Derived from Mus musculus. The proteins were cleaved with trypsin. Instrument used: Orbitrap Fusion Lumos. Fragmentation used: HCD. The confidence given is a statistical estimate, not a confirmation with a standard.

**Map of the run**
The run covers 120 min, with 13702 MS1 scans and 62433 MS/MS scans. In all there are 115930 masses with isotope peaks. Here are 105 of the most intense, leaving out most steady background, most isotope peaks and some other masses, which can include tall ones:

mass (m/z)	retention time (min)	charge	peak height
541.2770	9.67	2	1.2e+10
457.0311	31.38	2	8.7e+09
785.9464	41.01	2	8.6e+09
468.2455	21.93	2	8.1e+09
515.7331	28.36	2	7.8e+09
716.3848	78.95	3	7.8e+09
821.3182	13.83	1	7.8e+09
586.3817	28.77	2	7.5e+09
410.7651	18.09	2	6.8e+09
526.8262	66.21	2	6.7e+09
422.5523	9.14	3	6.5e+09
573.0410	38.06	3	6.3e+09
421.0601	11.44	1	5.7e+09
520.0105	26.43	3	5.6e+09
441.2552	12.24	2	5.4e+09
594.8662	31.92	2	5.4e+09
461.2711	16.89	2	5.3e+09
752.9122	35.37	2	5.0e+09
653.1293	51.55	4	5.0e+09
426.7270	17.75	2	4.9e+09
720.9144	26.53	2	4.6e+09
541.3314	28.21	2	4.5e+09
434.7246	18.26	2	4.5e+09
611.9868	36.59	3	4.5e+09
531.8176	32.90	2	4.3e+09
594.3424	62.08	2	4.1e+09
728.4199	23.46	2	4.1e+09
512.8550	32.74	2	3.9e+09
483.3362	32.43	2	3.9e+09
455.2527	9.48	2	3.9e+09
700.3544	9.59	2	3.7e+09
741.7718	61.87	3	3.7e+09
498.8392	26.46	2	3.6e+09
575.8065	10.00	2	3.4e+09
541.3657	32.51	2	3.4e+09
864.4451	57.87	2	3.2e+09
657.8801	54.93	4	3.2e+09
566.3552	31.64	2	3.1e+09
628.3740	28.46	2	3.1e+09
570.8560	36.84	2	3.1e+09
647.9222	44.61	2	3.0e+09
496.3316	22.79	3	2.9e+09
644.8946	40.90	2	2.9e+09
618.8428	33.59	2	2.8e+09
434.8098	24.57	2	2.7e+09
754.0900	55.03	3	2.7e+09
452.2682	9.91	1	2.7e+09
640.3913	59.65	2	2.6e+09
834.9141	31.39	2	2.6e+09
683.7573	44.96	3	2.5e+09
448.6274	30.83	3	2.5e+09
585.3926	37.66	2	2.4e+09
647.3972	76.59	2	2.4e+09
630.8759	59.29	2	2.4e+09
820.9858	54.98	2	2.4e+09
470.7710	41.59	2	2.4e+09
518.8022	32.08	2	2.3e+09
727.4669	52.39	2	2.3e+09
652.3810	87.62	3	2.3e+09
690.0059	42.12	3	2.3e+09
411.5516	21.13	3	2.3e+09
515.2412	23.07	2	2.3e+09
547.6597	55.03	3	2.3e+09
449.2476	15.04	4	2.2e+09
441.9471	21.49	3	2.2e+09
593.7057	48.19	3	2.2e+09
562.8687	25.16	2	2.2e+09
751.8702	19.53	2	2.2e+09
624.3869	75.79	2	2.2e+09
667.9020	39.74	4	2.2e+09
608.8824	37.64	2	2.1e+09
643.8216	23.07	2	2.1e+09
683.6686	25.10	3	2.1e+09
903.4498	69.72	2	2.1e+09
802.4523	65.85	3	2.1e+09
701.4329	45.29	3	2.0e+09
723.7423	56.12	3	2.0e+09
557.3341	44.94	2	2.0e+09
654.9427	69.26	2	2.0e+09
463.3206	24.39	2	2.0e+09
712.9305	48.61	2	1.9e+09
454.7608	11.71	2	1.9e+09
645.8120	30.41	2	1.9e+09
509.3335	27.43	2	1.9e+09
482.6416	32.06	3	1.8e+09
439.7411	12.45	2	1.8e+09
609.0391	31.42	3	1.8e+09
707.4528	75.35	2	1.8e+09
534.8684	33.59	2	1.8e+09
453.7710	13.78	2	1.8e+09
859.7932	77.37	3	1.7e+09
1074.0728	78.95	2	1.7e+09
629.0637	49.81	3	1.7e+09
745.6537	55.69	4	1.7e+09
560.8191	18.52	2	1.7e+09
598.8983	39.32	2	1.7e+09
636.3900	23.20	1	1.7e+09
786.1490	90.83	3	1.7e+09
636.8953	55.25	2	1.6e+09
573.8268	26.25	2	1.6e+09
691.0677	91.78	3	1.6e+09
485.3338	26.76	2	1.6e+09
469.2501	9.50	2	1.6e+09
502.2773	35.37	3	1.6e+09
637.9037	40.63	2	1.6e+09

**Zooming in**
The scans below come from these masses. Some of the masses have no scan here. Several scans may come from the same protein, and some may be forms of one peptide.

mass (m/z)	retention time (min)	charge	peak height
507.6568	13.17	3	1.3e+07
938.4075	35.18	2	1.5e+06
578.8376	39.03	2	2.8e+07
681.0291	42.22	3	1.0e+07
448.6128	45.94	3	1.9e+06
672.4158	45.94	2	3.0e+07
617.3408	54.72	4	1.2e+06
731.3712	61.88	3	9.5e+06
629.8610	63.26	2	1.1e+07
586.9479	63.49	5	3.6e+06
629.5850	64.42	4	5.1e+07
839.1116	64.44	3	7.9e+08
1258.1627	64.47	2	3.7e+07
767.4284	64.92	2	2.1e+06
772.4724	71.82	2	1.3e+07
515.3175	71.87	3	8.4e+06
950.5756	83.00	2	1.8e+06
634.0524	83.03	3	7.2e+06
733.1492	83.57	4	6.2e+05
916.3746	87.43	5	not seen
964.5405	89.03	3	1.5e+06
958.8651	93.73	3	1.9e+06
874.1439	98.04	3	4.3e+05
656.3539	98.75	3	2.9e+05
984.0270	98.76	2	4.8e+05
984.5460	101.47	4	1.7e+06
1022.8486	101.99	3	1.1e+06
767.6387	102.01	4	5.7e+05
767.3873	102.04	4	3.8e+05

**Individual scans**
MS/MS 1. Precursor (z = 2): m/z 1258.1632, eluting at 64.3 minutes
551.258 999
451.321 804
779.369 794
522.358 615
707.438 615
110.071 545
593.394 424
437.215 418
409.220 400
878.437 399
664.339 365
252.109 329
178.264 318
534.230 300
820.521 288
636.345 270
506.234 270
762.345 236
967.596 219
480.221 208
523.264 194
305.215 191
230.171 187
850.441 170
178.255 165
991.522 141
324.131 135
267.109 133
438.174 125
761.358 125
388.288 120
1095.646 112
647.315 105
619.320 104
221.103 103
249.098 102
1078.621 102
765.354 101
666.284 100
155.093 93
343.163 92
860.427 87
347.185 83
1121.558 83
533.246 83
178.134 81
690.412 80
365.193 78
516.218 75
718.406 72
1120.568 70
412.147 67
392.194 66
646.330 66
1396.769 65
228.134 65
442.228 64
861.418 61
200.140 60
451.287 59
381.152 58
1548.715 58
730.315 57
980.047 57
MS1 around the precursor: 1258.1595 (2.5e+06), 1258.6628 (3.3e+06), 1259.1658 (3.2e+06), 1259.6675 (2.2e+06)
Possible sequences:
1) LGEHNIDVLEGNEQFINAAK(tmtpro): 99%
Peak identities:
551.26 b_5
451.32 y_1
779.37 b_7
522.36 y_2
707.44 y_4
110.07 imm(H)
593.39 y_3
437.22 b_4
409.22 a_4
878.44 b_8
664.34 b_6
252.11 int(HN)
534.23 b_5-NH3
820.52 y_5
636.35 a_6
762.35 b_7-NH3
967.60 y_6
480.22 int(HNID)
523.26 a_5
305.22 tag ion
850.44 a_8
991.52 b_9
324.13 int(GEH)
267.11 int(EH)
438.17 int(GEHN)
761.36 b_7-H2O
1095.65 y_7
647.32 b_6-NH3
249.10 int(EH-H2O)
1078.62 y_7-NH3
343.16 int(NID)
860.43 b_8-H2O
533.25 b_5-H2O
690.41 y_4-NH3
365.19 int(HNI)
1120.57 b_10
228.13 int(NI)
442.23 int(NIDV)
861.42 b_8-NH3
200.14 int(NI-CO)
381.15 int(EHN)

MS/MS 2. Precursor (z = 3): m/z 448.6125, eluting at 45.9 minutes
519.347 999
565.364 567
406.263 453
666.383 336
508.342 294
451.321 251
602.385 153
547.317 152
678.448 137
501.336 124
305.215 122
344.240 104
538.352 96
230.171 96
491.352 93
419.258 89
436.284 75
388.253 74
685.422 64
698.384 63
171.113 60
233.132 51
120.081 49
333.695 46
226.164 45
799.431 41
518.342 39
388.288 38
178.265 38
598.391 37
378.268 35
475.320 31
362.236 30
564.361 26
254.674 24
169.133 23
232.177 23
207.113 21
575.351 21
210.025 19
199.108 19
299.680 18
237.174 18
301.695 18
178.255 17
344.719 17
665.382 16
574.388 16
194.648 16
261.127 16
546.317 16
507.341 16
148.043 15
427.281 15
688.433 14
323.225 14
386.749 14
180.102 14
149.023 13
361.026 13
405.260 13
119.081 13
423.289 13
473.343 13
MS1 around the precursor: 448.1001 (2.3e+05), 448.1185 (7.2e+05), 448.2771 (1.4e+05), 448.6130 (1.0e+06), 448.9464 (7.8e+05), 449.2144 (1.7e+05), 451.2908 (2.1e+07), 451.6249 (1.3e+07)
Possible sequences:
1) (tmtpro)-TIM(ox)IGGK(tmtpro): 99%
Peak identities:
519.35 b_2
565.36 y_3
406.26 b_1
666.38 b_3
508.34 y_2
451.32 y_1
602.39 b_3-CH4SO
678.45 y_4
501.34 b_2-H2O
305.22 tag ion
491.35 a_2
171.11 int(IG)
233.13 int(IM(ox)-CO)
226.16 y_1^2
378.27 a_1
254.67 y_2^2
261.13 int(IM(ox))
427.28 precursor-CH4SO^3

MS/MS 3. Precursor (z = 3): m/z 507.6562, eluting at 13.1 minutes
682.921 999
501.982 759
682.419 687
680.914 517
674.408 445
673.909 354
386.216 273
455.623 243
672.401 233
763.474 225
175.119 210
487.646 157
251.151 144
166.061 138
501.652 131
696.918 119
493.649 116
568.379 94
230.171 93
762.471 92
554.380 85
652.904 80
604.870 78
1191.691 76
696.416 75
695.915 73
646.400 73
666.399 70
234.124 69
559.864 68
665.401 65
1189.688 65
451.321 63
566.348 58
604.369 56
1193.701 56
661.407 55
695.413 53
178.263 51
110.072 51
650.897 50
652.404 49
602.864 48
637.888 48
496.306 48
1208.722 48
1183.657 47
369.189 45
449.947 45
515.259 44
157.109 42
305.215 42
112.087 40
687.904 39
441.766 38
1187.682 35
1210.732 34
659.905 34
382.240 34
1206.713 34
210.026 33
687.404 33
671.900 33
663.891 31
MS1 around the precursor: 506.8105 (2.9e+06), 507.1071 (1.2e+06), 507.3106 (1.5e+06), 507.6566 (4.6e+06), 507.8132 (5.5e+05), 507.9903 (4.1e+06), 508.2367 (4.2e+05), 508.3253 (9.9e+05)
Possible sequences:
1) (tmtpro)-IK(tmtpro)REPNR: 45%
Peak identities:
501.98 precursor-NH3^3
386.22 y_3
175.12 y_1
501.65 precursor-H2O^3
568.38 b_4^2
559.86 b_4-NH3^2
665.40 b_6-NH3^2
369.19 y_3-NH3
515.26 y_4
157.11 y_1-H2O
305.22 tag ion
112.09 imm(R-NH3)

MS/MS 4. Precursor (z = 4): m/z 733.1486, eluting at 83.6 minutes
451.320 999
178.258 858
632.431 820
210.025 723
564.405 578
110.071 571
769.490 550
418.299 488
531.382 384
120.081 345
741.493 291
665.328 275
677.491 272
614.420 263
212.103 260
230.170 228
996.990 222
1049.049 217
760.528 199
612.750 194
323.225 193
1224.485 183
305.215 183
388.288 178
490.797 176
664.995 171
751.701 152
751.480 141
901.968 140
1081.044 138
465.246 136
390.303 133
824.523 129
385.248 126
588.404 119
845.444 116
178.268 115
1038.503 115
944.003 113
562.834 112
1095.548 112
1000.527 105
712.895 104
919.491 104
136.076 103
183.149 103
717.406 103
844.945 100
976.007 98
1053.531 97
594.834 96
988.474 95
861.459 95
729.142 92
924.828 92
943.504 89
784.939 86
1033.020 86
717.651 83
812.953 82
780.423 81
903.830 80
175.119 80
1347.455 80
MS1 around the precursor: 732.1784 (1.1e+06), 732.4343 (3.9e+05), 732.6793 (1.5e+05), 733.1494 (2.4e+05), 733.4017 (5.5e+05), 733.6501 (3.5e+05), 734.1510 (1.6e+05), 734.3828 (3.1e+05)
Possible sequences:
1) (tmtpro)-IITHPNFNGNTLDNDIM(ox)LIK(tmtpro), carrying a sodium ion in place of a proton (+21.982 Da) at an undetermined site: 90%
Peak identities:
451.32 y_1
632.43 b_3
564.41 y_2
110.07 imm(H)
769.49 b_4
418.30 b_1
531.38 b_2
120.08 imm(F)
741.49 a_4
677.49 y_3
614.42 b_3-H2O
212.10 int(PN)
996.99 b_15^2
1049.05 y_16-CH4SO^2
760.53 y_4-CH4SO
305.22 tag ion
490.80 b_6^2
751.48 b_4-H2O
901.97 y_13^2
1081.04 y_16^2
390.30 a_1
824.52 y_4
385.25 b_4^2
845.44 y_12^2 M+1
562.83 y_7-CH4SO^2
844.95 y_12^2
1053.53 b_16^2
594.83 y_7^2
988.47 b_15-NH3^2

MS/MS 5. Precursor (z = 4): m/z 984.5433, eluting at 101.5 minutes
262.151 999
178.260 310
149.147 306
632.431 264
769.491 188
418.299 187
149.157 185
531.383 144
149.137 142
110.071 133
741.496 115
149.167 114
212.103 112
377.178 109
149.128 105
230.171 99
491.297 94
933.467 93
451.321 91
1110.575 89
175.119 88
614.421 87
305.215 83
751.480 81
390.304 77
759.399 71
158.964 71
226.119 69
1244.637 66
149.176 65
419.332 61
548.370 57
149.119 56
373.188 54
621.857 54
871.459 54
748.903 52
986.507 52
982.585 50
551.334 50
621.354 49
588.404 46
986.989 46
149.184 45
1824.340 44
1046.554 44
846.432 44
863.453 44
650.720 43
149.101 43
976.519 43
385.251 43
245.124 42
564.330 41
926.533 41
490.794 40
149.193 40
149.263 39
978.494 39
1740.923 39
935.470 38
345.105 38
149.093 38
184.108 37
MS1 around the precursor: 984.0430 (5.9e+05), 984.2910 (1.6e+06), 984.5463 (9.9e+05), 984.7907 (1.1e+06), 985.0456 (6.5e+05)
Compared with scan 4, the neutral mass is about 1005.58 Da heavier. The peaks in common include scan 4's b_1, b_2, b_3, b_4, b_4^2 and b_6^2.
Possible sequences:
1) (tmtpro)-IITHPNFNGNTLDNDIM(ox)LIK(tmtpro)LSSPATLN(deam)SR: 90%
Peak identities:
262.15 y_2
632.43 b_3
769.49 b_4
418.30 b_1
531.38 b_2
110.07 imm(H)
741.50 a_4
212.10 int(PN)
377.18 y_3
933.47 y_9
175.12 y_1
614.42 b_3-H2O
305.22 tag ion
751.48 b_4-H2O
390.30 a_1
759.40 y_7
621.86 b_8^2 M+1
871.46 b_13^2
748.90 b_11-NH3^2
621.35 b_8^2
1046.55 y_10
846.43 y_8
385.25 b_4^2
245.12 y_2-NH3
564.33 b_7^2
926.53 y_14^2
490.79 b_6^2
345.11 int(DND)
184.11 int(PN-CO)

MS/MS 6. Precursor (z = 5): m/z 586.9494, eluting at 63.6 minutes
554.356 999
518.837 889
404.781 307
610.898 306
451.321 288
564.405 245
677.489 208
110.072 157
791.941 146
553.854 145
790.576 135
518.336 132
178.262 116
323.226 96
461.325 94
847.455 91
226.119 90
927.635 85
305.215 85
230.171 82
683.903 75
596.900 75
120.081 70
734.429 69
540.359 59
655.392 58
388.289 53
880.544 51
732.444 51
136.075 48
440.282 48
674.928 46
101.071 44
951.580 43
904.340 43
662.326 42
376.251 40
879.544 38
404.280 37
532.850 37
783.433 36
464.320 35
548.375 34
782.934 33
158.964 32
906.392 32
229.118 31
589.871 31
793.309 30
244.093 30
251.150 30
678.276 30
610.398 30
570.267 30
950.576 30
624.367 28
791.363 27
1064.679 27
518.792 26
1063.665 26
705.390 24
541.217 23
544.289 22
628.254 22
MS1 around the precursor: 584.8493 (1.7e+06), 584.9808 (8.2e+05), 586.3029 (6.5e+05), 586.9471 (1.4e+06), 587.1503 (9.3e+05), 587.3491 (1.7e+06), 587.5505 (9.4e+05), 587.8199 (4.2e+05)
Possible sequences:
1) (tmtpro)-AK(tmtpro)LDALQDTGMNHHLLLK(tmtpro): 99%
Peak identities:
554.36 b_5^2
518.84 b_4^2
404.78 b_2^2
610.90 b_6^2
451.32 y_1
564.41 y_2
677.49 y_3
110.07 imm(H)
791.94 y_11^2
790.58 y_4
461.33 b_3^2
847.46 y_12-NH3^2
927.64 y_5
305.22 tag ion
683.90 y_9^2
734.43 y_10^2
655.39 y_8^2
732.44 b_8^2
674.93 b_7^2
101.07 imm(Q)
376.25 b_1
532.85 y_6^2
783.43 y_11-NH3^2
464.32 y_5^2
782.93 y_11-H2O^2
229.12 int(LD)
589.87 y_7^2
244.09 int(QD)
251.15 int(HL)

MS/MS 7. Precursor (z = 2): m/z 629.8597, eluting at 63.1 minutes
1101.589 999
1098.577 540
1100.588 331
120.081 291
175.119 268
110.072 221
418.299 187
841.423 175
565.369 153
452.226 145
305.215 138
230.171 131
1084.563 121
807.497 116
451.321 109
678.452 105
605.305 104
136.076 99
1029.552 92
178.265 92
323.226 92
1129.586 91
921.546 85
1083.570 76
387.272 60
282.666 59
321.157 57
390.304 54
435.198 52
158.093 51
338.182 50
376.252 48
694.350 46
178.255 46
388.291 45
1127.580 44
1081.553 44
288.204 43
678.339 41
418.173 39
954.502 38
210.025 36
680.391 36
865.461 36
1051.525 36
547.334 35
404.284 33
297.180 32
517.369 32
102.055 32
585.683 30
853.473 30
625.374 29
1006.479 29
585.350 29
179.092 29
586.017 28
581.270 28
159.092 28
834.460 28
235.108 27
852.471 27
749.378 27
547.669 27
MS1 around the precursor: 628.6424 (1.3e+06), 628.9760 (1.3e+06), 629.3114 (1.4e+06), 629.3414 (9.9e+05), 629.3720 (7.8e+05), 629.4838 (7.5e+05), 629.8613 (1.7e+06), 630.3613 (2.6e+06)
Possible sequences:
1) (tmtpro)-IFLENYR: 99%
Peak identities:
120.08 imm(F)
175.12 y_1
418.30 b_1
841.42 y_6
565.37 b_2
452.23 y_3
305.22 tag ion
807.50 b_4
678.45 b_3
136.08 imm(Y)
921.55 b_5
321.16 y_2-NH3
390.30 a_1
435.20 y_3-NH3
158.09 y_1-NH3
338.18 y_2
694.35 y_5
102.06 imm(E)
581.27 y_4

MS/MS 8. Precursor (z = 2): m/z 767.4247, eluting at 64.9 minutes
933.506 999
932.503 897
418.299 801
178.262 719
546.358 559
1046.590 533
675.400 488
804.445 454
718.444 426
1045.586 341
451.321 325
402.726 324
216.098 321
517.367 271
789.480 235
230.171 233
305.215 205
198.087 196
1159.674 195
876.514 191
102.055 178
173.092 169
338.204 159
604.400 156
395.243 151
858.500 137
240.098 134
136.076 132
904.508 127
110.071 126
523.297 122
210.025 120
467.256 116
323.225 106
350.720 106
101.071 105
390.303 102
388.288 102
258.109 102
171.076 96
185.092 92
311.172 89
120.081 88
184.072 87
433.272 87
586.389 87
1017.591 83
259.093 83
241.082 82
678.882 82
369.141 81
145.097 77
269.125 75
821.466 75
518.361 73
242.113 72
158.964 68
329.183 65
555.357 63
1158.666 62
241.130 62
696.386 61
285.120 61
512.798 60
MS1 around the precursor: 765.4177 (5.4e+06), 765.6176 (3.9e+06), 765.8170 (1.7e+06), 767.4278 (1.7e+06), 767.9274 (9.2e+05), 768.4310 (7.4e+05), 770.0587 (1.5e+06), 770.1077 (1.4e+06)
Possible sequences:
1) (tmtpro)-LQEEQLLNTAA: 99%
Peak identities:
933.51 b_5 M+1
932.50 b_5
418.30 b_1
546.36 b_2
675.40 b_3
804.45 b_4
1045.59 b_6
305.22 tag ion
102.06 imm(E)
904.51 a_5
101.07 imm(Q)
390.30 a_1
311.17 int(LNT-H2O)
1017.59 a_6
518.36 a_2
329.18 int(LNT)
1158.67 b_7

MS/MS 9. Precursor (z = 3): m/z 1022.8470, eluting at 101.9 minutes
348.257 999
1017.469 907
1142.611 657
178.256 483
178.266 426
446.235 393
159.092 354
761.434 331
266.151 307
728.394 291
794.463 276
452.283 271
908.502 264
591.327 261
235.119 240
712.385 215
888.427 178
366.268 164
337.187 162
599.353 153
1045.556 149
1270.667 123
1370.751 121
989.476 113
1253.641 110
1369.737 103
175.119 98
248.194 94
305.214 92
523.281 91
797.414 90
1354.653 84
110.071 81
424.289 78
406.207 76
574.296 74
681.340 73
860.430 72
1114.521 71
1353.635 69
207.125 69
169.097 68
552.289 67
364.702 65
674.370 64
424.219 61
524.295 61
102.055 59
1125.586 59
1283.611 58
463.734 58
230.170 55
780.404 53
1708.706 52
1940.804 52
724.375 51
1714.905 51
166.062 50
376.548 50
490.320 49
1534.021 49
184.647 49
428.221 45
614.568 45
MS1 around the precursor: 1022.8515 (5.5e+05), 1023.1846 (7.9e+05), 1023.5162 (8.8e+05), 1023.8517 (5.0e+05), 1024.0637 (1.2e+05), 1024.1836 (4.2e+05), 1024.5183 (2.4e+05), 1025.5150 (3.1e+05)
Possible sequences:
1) (tmtpro)-FFEC(cam)EPPAASWAVQPHFGLPTAFR: 99%
Peak identities:
1017.47 b_5
1142.61 y_10
446.24 y_8-NH3^2
159.09 imm(W)
761.43 y_7
266.15 int(PPA)
728.39 b_3
452.28 b_1
908.50 y_8
591.33 y_5
235.12 int(PH)
712.39 y_13-NH3^2
888.43 b_4
337.19 int(PPAA)
599.35 b_2
1045.56 y_9
1270.67 y_11
1370.75 y_12 M+1
989.48 a_5
1253.64 y_11-NH3
1369.74 y_12
175.12 y_1
305.21 tag ion
523.28 y_9^2
110.07 imm(H)
424.29 a_1
574.30 y_5-NH3
860.43 a_4
1114.52 b_6
1353.64 b_9
207.13 int(PH-CO)
169.10 int(PA)
552.29 int(PHFGL)
424.22 int(PPAAS)
102.06 imm(E)
1125.59 y_10-NH3

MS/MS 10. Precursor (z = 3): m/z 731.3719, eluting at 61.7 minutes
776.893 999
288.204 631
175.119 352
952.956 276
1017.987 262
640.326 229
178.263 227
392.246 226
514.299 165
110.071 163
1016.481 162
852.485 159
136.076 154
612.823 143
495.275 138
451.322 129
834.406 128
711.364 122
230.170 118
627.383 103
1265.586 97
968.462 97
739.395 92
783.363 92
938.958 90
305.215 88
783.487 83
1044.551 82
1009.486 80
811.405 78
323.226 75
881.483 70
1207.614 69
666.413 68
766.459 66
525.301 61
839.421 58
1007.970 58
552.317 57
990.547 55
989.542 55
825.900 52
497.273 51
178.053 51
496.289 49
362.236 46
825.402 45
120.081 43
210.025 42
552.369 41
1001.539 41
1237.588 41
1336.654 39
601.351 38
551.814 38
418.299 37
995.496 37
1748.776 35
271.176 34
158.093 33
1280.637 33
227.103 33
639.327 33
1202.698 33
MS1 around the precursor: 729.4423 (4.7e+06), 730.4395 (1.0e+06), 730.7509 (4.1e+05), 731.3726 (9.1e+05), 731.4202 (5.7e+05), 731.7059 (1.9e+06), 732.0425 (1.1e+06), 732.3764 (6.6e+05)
Possible sequences:
1) (tmtpro)-GYN(deam)AQEYYDRIPELR: 99%
Peak identities:
776.89 y_12^2
288.20 y_2
175.12 y_1
952.96 b_13^2
640.33 b_3
392.25 y_6^2
514.30 y_4
136.08 imm(Y)
612.82 y_9^2
834.41 y_13^2
711.36 b_4
627.38 y_5
968.46 b_6
783.36 b_10^2
305.22 tag ion
783.49 y_6
1044.55 y_8-NH3
881.48 y_7-NH3
1207.61 y_9-NH3
766.46 y_6-NH3
525.30 b_2
839.42 b_5
825.90 y_13-NH3^2
497.27 y_4-NH3
496.29 y_4-H2O
362.24 b_1
825.40 y_13-H2O^2
1336.65 y_10-NH3
271.18 y_2-NH3
158.09 y_1-NH3
227.10 int(PE)

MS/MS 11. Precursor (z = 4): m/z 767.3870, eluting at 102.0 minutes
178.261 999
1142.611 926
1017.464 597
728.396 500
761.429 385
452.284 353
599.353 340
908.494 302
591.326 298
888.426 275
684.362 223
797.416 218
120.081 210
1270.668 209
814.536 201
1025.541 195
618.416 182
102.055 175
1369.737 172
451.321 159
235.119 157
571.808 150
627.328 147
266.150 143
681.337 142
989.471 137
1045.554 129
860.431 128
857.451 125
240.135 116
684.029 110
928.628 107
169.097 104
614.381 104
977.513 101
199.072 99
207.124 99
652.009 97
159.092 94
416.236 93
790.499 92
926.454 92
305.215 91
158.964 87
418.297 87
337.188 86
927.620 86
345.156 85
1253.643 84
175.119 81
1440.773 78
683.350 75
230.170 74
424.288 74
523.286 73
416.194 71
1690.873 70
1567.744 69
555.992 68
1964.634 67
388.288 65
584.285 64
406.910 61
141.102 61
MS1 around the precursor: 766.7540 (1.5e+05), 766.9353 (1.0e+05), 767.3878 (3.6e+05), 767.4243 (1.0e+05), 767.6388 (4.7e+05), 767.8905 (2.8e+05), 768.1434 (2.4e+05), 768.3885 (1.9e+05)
Same neutral mass as scan 9, in a different charge state and at about the same time. The peaks in common include scan 9's y_5, y_7, y_8, y_9, y_9^2, y_10, y_11 and y_12.
Possible sequences:
1) (tmtpro)-FFEC(cam)EPPAASWAVQPHFGLPTAFR: 99%
Peak identities:
1142.61 y_10
1017.46 b_5
728.40 b_3
761.43 y_7
452.28 b_1
599.35 b_2
908.49 y_8
591.33 y_5
888.43 b_4
684.36 y_19^3 M+1
120.08 imm(F)
1270.67 y_11
1025.54 y_19^2
102.06 imm(E)
1369.74 y_12
235.12 int(PH)
571.81 y_10^2
627.33 y_11-NH3^2
266.15 int(PPA)
989.47 a_5
1045.55 y_9
860.43 a_4
857.45 y_15^2
240.14 int(PAA)
684.03 y_19^3
169.10 int(PA)
207.12 int(PH-CO)
159.09 imm(W)
305.22 tag ion
337.19 int(PPAA)
345.16 int(ASW)
1253.64 y_11-NH3
175.12 y_1
1440.77 y_13
424.29 a_1
523.29 y_9^2
416.19 int(AASW)
584.29 int(PAASWA)
141.10 int(PA-CO)

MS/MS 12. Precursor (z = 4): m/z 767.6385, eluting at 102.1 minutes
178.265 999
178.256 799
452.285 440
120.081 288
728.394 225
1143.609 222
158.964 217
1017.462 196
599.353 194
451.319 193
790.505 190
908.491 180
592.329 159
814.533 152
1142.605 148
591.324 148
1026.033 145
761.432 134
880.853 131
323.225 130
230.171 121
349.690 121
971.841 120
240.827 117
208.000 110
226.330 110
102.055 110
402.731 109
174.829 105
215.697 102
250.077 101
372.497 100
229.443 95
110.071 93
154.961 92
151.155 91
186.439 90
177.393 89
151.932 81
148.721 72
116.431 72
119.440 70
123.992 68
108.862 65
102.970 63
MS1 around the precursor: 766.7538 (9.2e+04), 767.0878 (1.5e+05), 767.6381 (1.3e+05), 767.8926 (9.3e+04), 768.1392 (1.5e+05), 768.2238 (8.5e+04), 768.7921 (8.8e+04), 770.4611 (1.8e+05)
Possible sequences:
1) (tmtpro)-FFEC(cam)EPPAASWAVQPHFGLPTAFR picked at isotope +1: 85%
Peak identities:
452.29 b_1
120.08 imm(F)
728.39 b_3
1143.61 y_10 M+1
1017.46 b_5
599.35 b_2
908.49 y_8
592.33 y_5 M+1
1142.61 y_10
591.32 y_5
761.43 y_7
102.06 imm(E)
110.07 imm(H)

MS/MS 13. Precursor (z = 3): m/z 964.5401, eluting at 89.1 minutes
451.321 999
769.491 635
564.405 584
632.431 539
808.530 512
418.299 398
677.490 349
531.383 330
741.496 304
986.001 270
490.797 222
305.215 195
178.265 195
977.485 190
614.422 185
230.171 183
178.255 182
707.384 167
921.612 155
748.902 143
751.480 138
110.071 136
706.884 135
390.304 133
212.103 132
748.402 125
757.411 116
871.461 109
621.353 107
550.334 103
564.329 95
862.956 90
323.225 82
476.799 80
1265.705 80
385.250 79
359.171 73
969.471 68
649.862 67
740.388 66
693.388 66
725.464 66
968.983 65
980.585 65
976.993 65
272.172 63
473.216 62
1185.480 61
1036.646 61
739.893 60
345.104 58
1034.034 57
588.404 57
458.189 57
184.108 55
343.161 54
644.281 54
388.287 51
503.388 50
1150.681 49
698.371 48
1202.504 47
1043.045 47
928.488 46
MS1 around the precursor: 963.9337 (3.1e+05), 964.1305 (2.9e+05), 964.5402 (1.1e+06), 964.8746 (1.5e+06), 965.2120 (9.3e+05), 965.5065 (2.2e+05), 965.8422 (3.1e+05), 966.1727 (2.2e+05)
Against scan 4, this peptide measures about 37.97 Da lighter. The peaks in common include scan 4's b_2, b_3, b_4, b_4^2, b_6^2, y_1, y_2 and y_3.
Possible sequences:
1) (tmtpro)-IITHPNFNGNTLDNDIMLIK(tmtpro): 99%
Peak identities:
451.32 y_1
769.49 b_4
564.41 y_2
632.43 b_3
808.53 y_4
418.30 b_1
677.49 y_3
531.38 b_2
741.50 a_4
986.00 b_15^2
490.80 b_6^2
305.22 tag ion
977.49 b_15-NH3^2
614.42 b_3-H2O
707.38 b_10^2 M+1
921.61 y_5
748.90 b_11-NH3^2
751.48 b_4-H2O
110.07 imm(H)
706.88 b_10^2
390.30 a_1
212.10 int(PN)
748.40 b_11-H2O^2
757.41 b_11^2
871.46 b_13^2
621.35 b_8^2
564.33 b_7^2
862.96 b_13-NH3^2
1265.71 y_8
385.25 b_4^2
359.17 int(PNF)
649.86 b_9^2
980.59 b_6
976.99 b_15-H2O^2
473.22 int(PNFN)
1036.65 y_6
345.10 int(DND)
1034.03 b_16-NH3^2
458.19 int(LDND)
184.11 int(PN-CO)
343.16 int(LDN)
644.28 int(PNFNGN)
503.39 a_2
1150.68 y_7
698.37 b_10-NH3^2
928.49 b_14^2

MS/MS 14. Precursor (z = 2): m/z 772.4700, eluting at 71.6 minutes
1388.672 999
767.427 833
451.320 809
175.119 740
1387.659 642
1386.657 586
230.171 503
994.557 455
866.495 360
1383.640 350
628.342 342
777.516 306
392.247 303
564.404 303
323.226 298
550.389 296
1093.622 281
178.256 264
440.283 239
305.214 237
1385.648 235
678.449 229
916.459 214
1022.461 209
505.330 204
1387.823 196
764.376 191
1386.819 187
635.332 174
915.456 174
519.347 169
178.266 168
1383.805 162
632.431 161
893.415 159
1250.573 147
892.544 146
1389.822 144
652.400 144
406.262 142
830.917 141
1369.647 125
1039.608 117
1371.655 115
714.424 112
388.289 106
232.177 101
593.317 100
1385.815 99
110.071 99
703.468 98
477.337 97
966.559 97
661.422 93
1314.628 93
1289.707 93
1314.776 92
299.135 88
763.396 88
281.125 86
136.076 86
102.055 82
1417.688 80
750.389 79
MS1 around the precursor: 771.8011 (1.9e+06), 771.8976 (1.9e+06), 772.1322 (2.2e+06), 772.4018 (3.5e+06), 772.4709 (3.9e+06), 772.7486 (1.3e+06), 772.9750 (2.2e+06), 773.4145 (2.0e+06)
Possible sequences:
1) (tmtpro)-SLFDVQVK(tmtpro): 99%
Peak identities:
767.43 b_4
451.32 y_1
994.56 b_6
866.50 b_5
777.52 y_4
392.25 b_1
550.39 y_2
1093.62 b_7
305.21 tag ion
678.45 y_3
505.33 b_2
892.54 y_5
652.40 b_3
1039.61 y_6
477.34 a_2
966.56 a_6
661.42 y_3-NH3

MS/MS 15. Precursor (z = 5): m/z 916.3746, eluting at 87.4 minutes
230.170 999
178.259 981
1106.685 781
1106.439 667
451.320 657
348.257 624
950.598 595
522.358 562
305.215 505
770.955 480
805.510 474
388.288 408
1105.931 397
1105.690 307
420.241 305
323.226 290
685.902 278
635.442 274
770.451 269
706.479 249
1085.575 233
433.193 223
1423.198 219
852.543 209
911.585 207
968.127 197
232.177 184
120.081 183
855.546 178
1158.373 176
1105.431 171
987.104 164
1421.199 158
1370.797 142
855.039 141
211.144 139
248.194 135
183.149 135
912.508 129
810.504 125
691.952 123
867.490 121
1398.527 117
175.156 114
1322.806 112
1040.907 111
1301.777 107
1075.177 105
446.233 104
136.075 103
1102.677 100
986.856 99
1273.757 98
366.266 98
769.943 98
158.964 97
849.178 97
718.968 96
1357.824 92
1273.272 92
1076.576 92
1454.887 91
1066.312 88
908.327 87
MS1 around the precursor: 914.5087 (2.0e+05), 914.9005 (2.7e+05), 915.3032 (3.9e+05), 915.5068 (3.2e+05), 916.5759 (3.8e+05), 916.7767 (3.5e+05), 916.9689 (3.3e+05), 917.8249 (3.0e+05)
Possible sequences:
1) (tmtpro)-DK(tmtpro)PLK(tmtpro)DVIIVDSGK(tmtpro)IEVEK(tmtpro)PFAIAK(tmtpro): 99%
Peak identities:
451.32 y_1
950.60 y_6
522.36 y_2
305.22 tag ion
805.51 b_6^2
420.24 b_1
635.44 y_3
706.48 y_4
852.54 b_2
911.59 b_8^2
968.13 b_9^2
120.08 imm(F)
855.55 b_7^2 M+1
855.04 b_7^2
810.50 y_14^3
691.95 y_7^2
1075.18 b_11^2

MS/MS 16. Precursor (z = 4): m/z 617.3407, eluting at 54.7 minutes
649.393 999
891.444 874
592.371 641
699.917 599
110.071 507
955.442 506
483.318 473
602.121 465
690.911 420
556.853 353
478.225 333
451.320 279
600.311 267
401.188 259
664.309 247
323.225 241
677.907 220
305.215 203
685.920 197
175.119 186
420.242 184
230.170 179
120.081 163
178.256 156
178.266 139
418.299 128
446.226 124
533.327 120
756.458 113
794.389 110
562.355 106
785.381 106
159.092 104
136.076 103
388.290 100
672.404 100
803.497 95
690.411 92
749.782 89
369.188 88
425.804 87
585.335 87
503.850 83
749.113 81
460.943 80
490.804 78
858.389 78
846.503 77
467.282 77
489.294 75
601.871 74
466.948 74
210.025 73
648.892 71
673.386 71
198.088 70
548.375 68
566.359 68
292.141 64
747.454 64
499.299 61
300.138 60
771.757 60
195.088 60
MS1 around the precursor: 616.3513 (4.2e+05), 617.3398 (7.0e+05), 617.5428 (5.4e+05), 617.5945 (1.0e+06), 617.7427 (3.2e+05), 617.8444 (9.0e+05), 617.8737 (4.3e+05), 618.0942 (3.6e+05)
Possible sequences:
1) (tmtpro)-IK(tmtpro)DFANTIPGHGGIM(ox)DR: 99%
Peak identities:
649.39 b_6^2
891.44 y_9-CH4SO
592.37 b_5^2
699.92 b_7^2
110.07 imm(H)
955.44 y_9
483.32 b_3^2
690.91 b_7-H2O^2
556.85 b_4^2
478.23 y_9^2
600.31 y_6-CH4SO
401.19 y_7^2
664.31 y_6
305.22 tag ion
175.12 y_1
120.08 imm(F)
418.30 b_1
446.23 y_9-CH4SO^2
756.46 b_8^2
794.39 y_8-CH4SO
369.19 y_7-CH4SO^2
425.80 b_2^2
858.39 y_8
292.14 int(PGH)
747.45 b_8-H2O^2
195.09 int(GH)

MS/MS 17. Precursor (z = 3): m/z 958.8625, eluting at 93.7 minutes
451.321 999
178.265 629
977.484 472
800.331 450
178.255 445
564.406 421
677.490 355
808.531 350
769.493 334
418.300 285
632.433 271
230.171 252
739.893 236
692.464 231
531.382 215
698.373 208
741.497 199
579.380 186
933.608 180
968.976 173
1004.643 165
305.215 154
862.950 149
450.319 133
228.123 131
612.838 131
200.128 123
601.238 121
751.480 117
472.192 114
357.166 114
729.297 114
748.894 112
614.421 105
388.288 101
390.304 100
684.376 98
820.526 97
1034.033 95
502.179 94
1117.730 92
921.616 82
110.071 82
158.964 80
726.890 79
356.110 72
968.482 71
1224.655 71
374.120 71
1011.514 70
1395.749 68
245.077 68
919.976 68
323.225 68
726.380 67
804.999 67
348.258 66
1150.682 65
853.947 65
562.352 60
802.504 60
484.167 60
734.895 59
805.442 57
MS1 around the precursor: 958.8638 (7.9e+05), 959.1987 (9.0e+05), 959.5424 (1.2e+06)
Possible sequences:
1) (tmtpro)-IITHPN(-nh3)FNGNTLDNDIMLIK(tmtpro): 35%
2) (tmtpro)-IITHPNFN(-nh3)GNTLDNDIMLIK(tmtpro): 35%
Positional isomers that this scan does not fully resolve.
Peak identities, taking the likeliest candidate:
451.32 y_1
977.48 b_15^2
564.41 y_2
677.49 y_3
808.53 y_4
769.49 b_4
418.30 b_1
632.43 b_3
739.89 b_11-H2O^2
531.38 b_2
698.37 b_10^2
741.50 a_4
968.98 b_15-NH3^2
305.22 tag ion
862.95 b_13^2
612.84 b_8^2
751.48 b_4-H2O
748.89 b_11^2
614.42 b_3-H2O
390.30 a_1
1034.03 b_16^2
921.62 y_5
110.07 imm(H)
968.48 b_15-H2O^2
1395.75 b_10
919.98 b_14^2
1150.68 y_7
853.95 b_13-H2O^2
805.44 b_12^2

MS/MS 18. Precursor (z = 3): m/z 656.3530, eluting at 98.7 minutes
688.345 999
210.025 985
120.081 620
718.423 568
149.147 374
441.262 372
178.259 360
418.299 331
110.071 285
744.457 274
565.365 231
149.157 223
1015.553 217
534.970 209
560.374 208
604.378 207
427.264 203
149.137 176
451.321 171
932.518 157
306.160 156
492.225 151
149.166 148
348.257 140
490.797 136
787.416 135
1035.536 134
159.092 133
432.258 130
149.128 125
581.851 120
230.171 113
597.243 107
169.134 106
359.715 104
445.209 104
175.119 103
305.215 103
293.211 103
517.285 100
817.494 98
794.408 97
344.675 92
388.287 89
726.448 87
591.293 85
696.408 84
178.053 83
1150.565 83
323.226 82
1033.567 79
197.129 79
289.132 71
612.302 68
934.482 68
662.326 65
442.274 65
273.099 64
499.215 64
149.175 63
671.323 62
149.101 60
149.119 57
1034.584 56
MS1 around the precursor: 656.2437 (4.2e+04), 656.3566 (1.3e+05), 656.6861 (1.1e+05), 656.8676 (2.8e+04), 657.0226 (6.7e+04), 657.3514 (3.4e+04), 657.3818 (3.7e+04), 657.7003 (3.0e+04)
Possible sequences:
1) (tmtpro)-LWNVDTFVPVGEMR: 99%
Peak identities:
688.35 y_6
120.08 imm(F)
718.42 b_3
418.30 b_1
1015.55 b_6-H2O
604.38 b_2
932.52 b_5
306.16 y_2
492.23 y_4
787.42 y_7
1035.54 y_9
159.09 imm(W)
175.12 y_1
305.22 tag ion
817.49 b_4
344.68 y_6^2
591.29 y_5
1150.57 y_10
1033.57 b_6
289.13 y_2-NH3
934.48 y_8
671.32 y_6-NH3

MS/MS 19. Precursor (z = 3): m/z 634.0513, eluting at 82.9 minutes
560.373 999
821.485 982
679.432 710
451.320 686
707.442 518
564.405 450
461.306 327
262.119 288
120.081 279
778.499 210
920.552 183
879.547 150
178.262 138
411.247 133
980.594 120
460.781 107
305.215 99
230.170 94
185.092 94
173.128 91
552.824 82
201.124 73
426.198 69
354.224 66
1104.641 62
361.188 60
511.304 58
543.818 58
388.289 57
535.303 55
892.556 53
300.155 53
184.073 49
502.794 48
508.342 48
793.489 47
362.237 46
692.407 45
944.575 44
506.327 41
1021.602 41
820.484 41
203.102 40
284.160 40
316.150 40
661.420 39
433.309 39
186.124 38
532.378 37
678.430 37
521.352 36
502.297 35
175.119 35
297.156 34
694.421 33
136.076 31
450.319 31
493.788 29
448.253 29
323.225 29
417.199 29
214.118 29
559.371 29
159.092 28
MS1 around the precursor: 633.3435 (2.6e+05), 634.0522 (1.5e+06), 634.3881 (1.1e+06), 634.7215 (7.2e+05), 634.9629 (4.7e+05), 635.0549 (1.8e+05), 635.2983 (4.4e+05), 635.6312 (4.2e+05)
Possible sequences:
1) (tmtpro)-GVVFNVTTVDLK(tmtpro): 99%
Peak identities:
560.37 b_3
821.49 b_5
679.43 y_3
451.32 y_1
707.44 b_4
564.41 y_2
461.31 b_2
262.12 int(FN)
120.08 imm(F)
778.50 y_4
920.55 b_6
879.55 y_5
980.59 y_6
305.22 tag ion
185.09 int(TT-H2O)
173.13 int(VT-CO)
201.12 int(VT)
1104.64 b_8-H2O
361.19 int(VFN)
892.56 a_6
793.49 a_5
362.24 b_1
1021.60 b_7
203.10 int(TT)
316.15 int(TVD)
661.42 y_3-H2O
433.31 a_2
186.12 int(NV-CO)
532.38 a_3
417.20 int(TTVD)
214.12 int(NV)

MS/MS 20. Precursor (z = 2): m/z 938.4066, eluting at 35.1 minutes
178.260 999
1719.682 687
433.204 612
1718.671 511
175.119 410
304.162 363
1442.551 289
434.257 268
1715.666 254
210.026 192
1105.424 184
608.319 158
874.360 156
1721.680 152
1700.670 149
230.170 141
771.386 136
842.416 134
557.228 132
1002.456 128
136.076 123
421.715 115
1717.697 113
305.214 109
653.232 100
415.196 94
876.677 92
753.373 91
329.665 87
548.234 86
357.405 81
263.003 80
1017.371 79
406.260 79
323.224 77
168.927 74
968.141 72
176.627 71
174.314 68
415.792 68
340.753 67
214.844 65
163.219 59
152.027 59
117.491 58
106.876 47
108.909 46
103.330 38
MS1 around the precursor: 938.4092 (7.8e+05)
Possible sequences:
1) (tmtpro)-ESSYAC(cam)YYDEER: 99%
Peak identities:
433.20 y_3
175.12 y_1
304.16 y_2
1442.55 y_11
434.26 b_1
1105.42 y_8
608.32 b_3
874.36 y_6
771.39 b_4
842.42 b_5
1002.46 b_6
136.08 imm(Y)
305.21 tag ion
415.20 y_3-H2O
753.37 b_4-H2O
548.23 y_4
1017.37 y_7-NH3
406.26 a_1

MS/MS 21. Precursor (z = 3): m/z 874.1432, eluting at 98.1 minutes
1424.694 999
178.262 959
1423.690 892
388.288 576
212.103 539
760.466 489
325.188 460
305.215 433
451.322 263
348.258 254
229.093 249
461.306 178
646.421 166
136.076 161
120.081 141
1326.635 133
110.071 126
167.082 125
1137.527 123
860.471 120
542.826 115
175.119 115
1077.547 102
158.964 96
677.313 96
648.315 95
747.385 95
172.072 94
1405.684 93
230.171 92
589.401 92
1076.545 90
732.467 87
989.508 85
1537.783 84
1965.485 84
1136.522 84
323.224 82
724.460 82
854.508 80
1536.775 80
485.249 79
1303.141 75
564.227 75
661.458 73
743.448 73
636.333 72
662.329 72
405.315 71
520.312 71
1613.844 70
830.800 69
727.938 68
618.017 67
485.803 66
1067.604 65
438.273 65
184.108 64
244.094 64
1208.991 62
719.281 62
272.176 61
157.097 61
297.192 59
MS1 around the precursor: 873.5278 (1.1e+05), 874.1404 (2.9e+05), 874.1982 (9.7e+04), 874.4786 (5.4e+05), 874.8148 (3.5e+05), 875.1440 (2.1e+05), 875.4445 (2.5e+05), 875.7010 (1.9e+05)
Possible sequences:
1) NGGVK(tmtpro)PNIIPSYSELVYYFR: 99%
Peak identities:
1424.69 y_11 M+1
1423.69 y_11
760.47 b_5
325.19 int(PNI)
305.22 tag ion
229.09 b_3
646.42 int(GGVK(tmtpro))
136.08 imm(Y)
120.08 imm(F)
1326.64 y_10
860.47 y_6
542.83 b_8^2
175.12 y_1
1077.55 y_8 M+1
677.31 int(PSYSEL)
648.32 y_4
747.39 y_5
172.07 b_2
1405.68 y_11-H2O
589.40 int(GVK(tmtpro))
1076.55 y_8
732.47 a_5
989.51 y_7
1537.78 y_12 M+1
1536.78 y_12
485.25 y_3
564.23 int(PSYSE)
438.27 int(PNII)

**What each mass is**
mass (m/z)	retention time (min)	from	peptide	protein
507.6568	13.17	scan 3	(tmtpro)-IK(tmtpro)REPNR (only a guess)	Pygm, if the peptide is right
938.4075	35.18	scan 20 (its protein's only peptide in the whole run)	(tmtpro)-ESSYAC(cam)YYDEER	Lgmn (rests on one peptide)
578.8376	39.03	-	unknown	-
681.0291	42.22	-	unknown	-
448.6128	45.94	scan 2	(tmtpro)-TIM(ox)IGGK(tmtpro)	Pygm
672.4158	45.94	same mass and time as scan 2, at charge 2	(tmtpro)-TIM(ox)IGGK(tmtpro)	Pygm
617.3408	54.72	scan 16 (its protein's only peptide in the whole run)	(tmtpro)-IK(tmtpro)DFANTIPGHGGIM(ox)DR	Cds2 (or a close relative) (rests on one peptide)
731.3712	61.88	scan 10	(tmtpro)-GYN(deam)AQEYYDRIPELR	Pygm
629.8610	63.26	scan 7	(tmtpro)-IFLENYR	Pygm (or a close relative)
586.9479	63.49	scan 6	(tmtpro)-AK(tmtpro)LDALQDTGMNHHLLLK(tmtpro)	Nucb2
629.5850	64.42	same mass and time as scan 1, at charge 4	LGEHNIDVLEGNEQFINAAK(tmtpro)	Trypsin (P00761) of Sus scrofa, a contaminant
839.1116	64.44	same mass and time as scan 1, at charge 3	LGEHNIDVLEGNEQFINAAK(tmtpro)	Trypsin (P00761) of Sus scrofa, a contaminant
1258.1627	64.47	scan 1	LGEHNIDVLEGNEQFINAAK(tmtpro)	Trypsin (P00761) of Sus scrofa, a contaminant
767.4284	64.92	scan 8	(tmtpro)-LQEEQLLNTAA	Pm20d2
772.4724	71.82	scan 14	(tmtpro)-SLFDVQVK(tmtpro)	Pygm
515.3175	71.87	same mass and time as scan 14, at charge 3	(tmtpro)-SLFDVQVK(tmtpro)	Pygm
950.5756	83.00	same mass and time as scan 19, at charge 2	(tmtpro)-GVVFNVTTVDLK(tmtpro)	Clic5
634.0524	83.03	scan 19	(tmtpro)-GVVFNVTTVDLK(tmtpro)	Clic5
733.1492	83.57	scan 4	(tmtpro)-IITHPNFNGNTLDNDIM(ox)LIK(tmtpro) with a sodium ion in place of a proton (+21.982 Da) (unlocalised)	Trypsin (P00761) of Sus scrofa, a contaminant
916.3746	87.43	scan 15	(tmtpro)-DK(tmtpro)PLK(tmtpro)DVIIVDSGK(tmtpro)IEVEK(tmtpro)PFAIAK(tmtpro)	Ppib
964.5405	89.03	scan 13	(tmtpro)-IITHPNFNGNTLDNDIMLIK(tmtpro)	Trypsin (P00761) of Sus scrofa, a contaminant
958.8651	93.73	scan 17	(tmtpro)-IITHPN(-nh3)FNGNTLDNDIMLIK(tmtpro) (only a guess)	Trypsin (P00761) of Sus scrofa, a contaminant, if the peptide is right
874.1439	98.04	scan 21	NGGVK(tmtpro)PNIIPSYSELVYYFR	Pm20d2
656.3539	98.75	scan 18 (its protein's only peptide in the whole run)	(tmtpro)-LWNVDTFVPVGEMR	Kif21a (rests on one peptide)
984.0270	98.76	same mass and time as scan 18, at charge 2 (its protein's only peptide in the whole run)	(tmtpro)-LWNVDTFVPVGEMR	Kif21a (rests on one peptide)
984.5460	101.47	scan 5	(tmtpro)-IITHPNFNGNTLDNDIM(ox)LIK(tmtpro)LSSPATLN(deam)SR	Trypsin (P00761) of Sus scrofa, a contaminant
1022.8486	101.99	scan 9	(tmtpro)-FFEC(cam)EPPAASWAVQPHFGLPTAFR	Pm20d2
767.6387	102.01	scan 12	(tmtpro)-FFEC(cam)EPPAASWAVQPHFGLPTAFR picked at isotope +1	Pm20d2
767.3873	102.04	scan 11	(tmtpro)-FFEC(cam)EPPAASWAVQPHFGLPTAFR	Pm20d2

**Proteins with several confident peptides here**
- Scans 1, 4, 5 and 13: 3 peptides of Trypsin (P00761, Sus scrofa), a common contaminant. These scans cover residues 58-107 of its 231 residues. Scan 17 may belong here too.
- Scans 2, 7, 10 and 14: 4 peptides of Glycogen phosphorylase, muscle form (Pygm, Q9WUB3). These scans cover residues 562-569, 603-609, 644-650 and 726-740 of its 842 residues. 1 of the peptides could also come from a close relative. Scan 3 may belong here too.
- Scans 8, 9, 11, 12 and 21: 3 peptides of Xaa-Arg dipeptidase (Pm20d2, A3KG59). These scans cover residues 64-87, 252-271 and 421-431 of its 431 residues.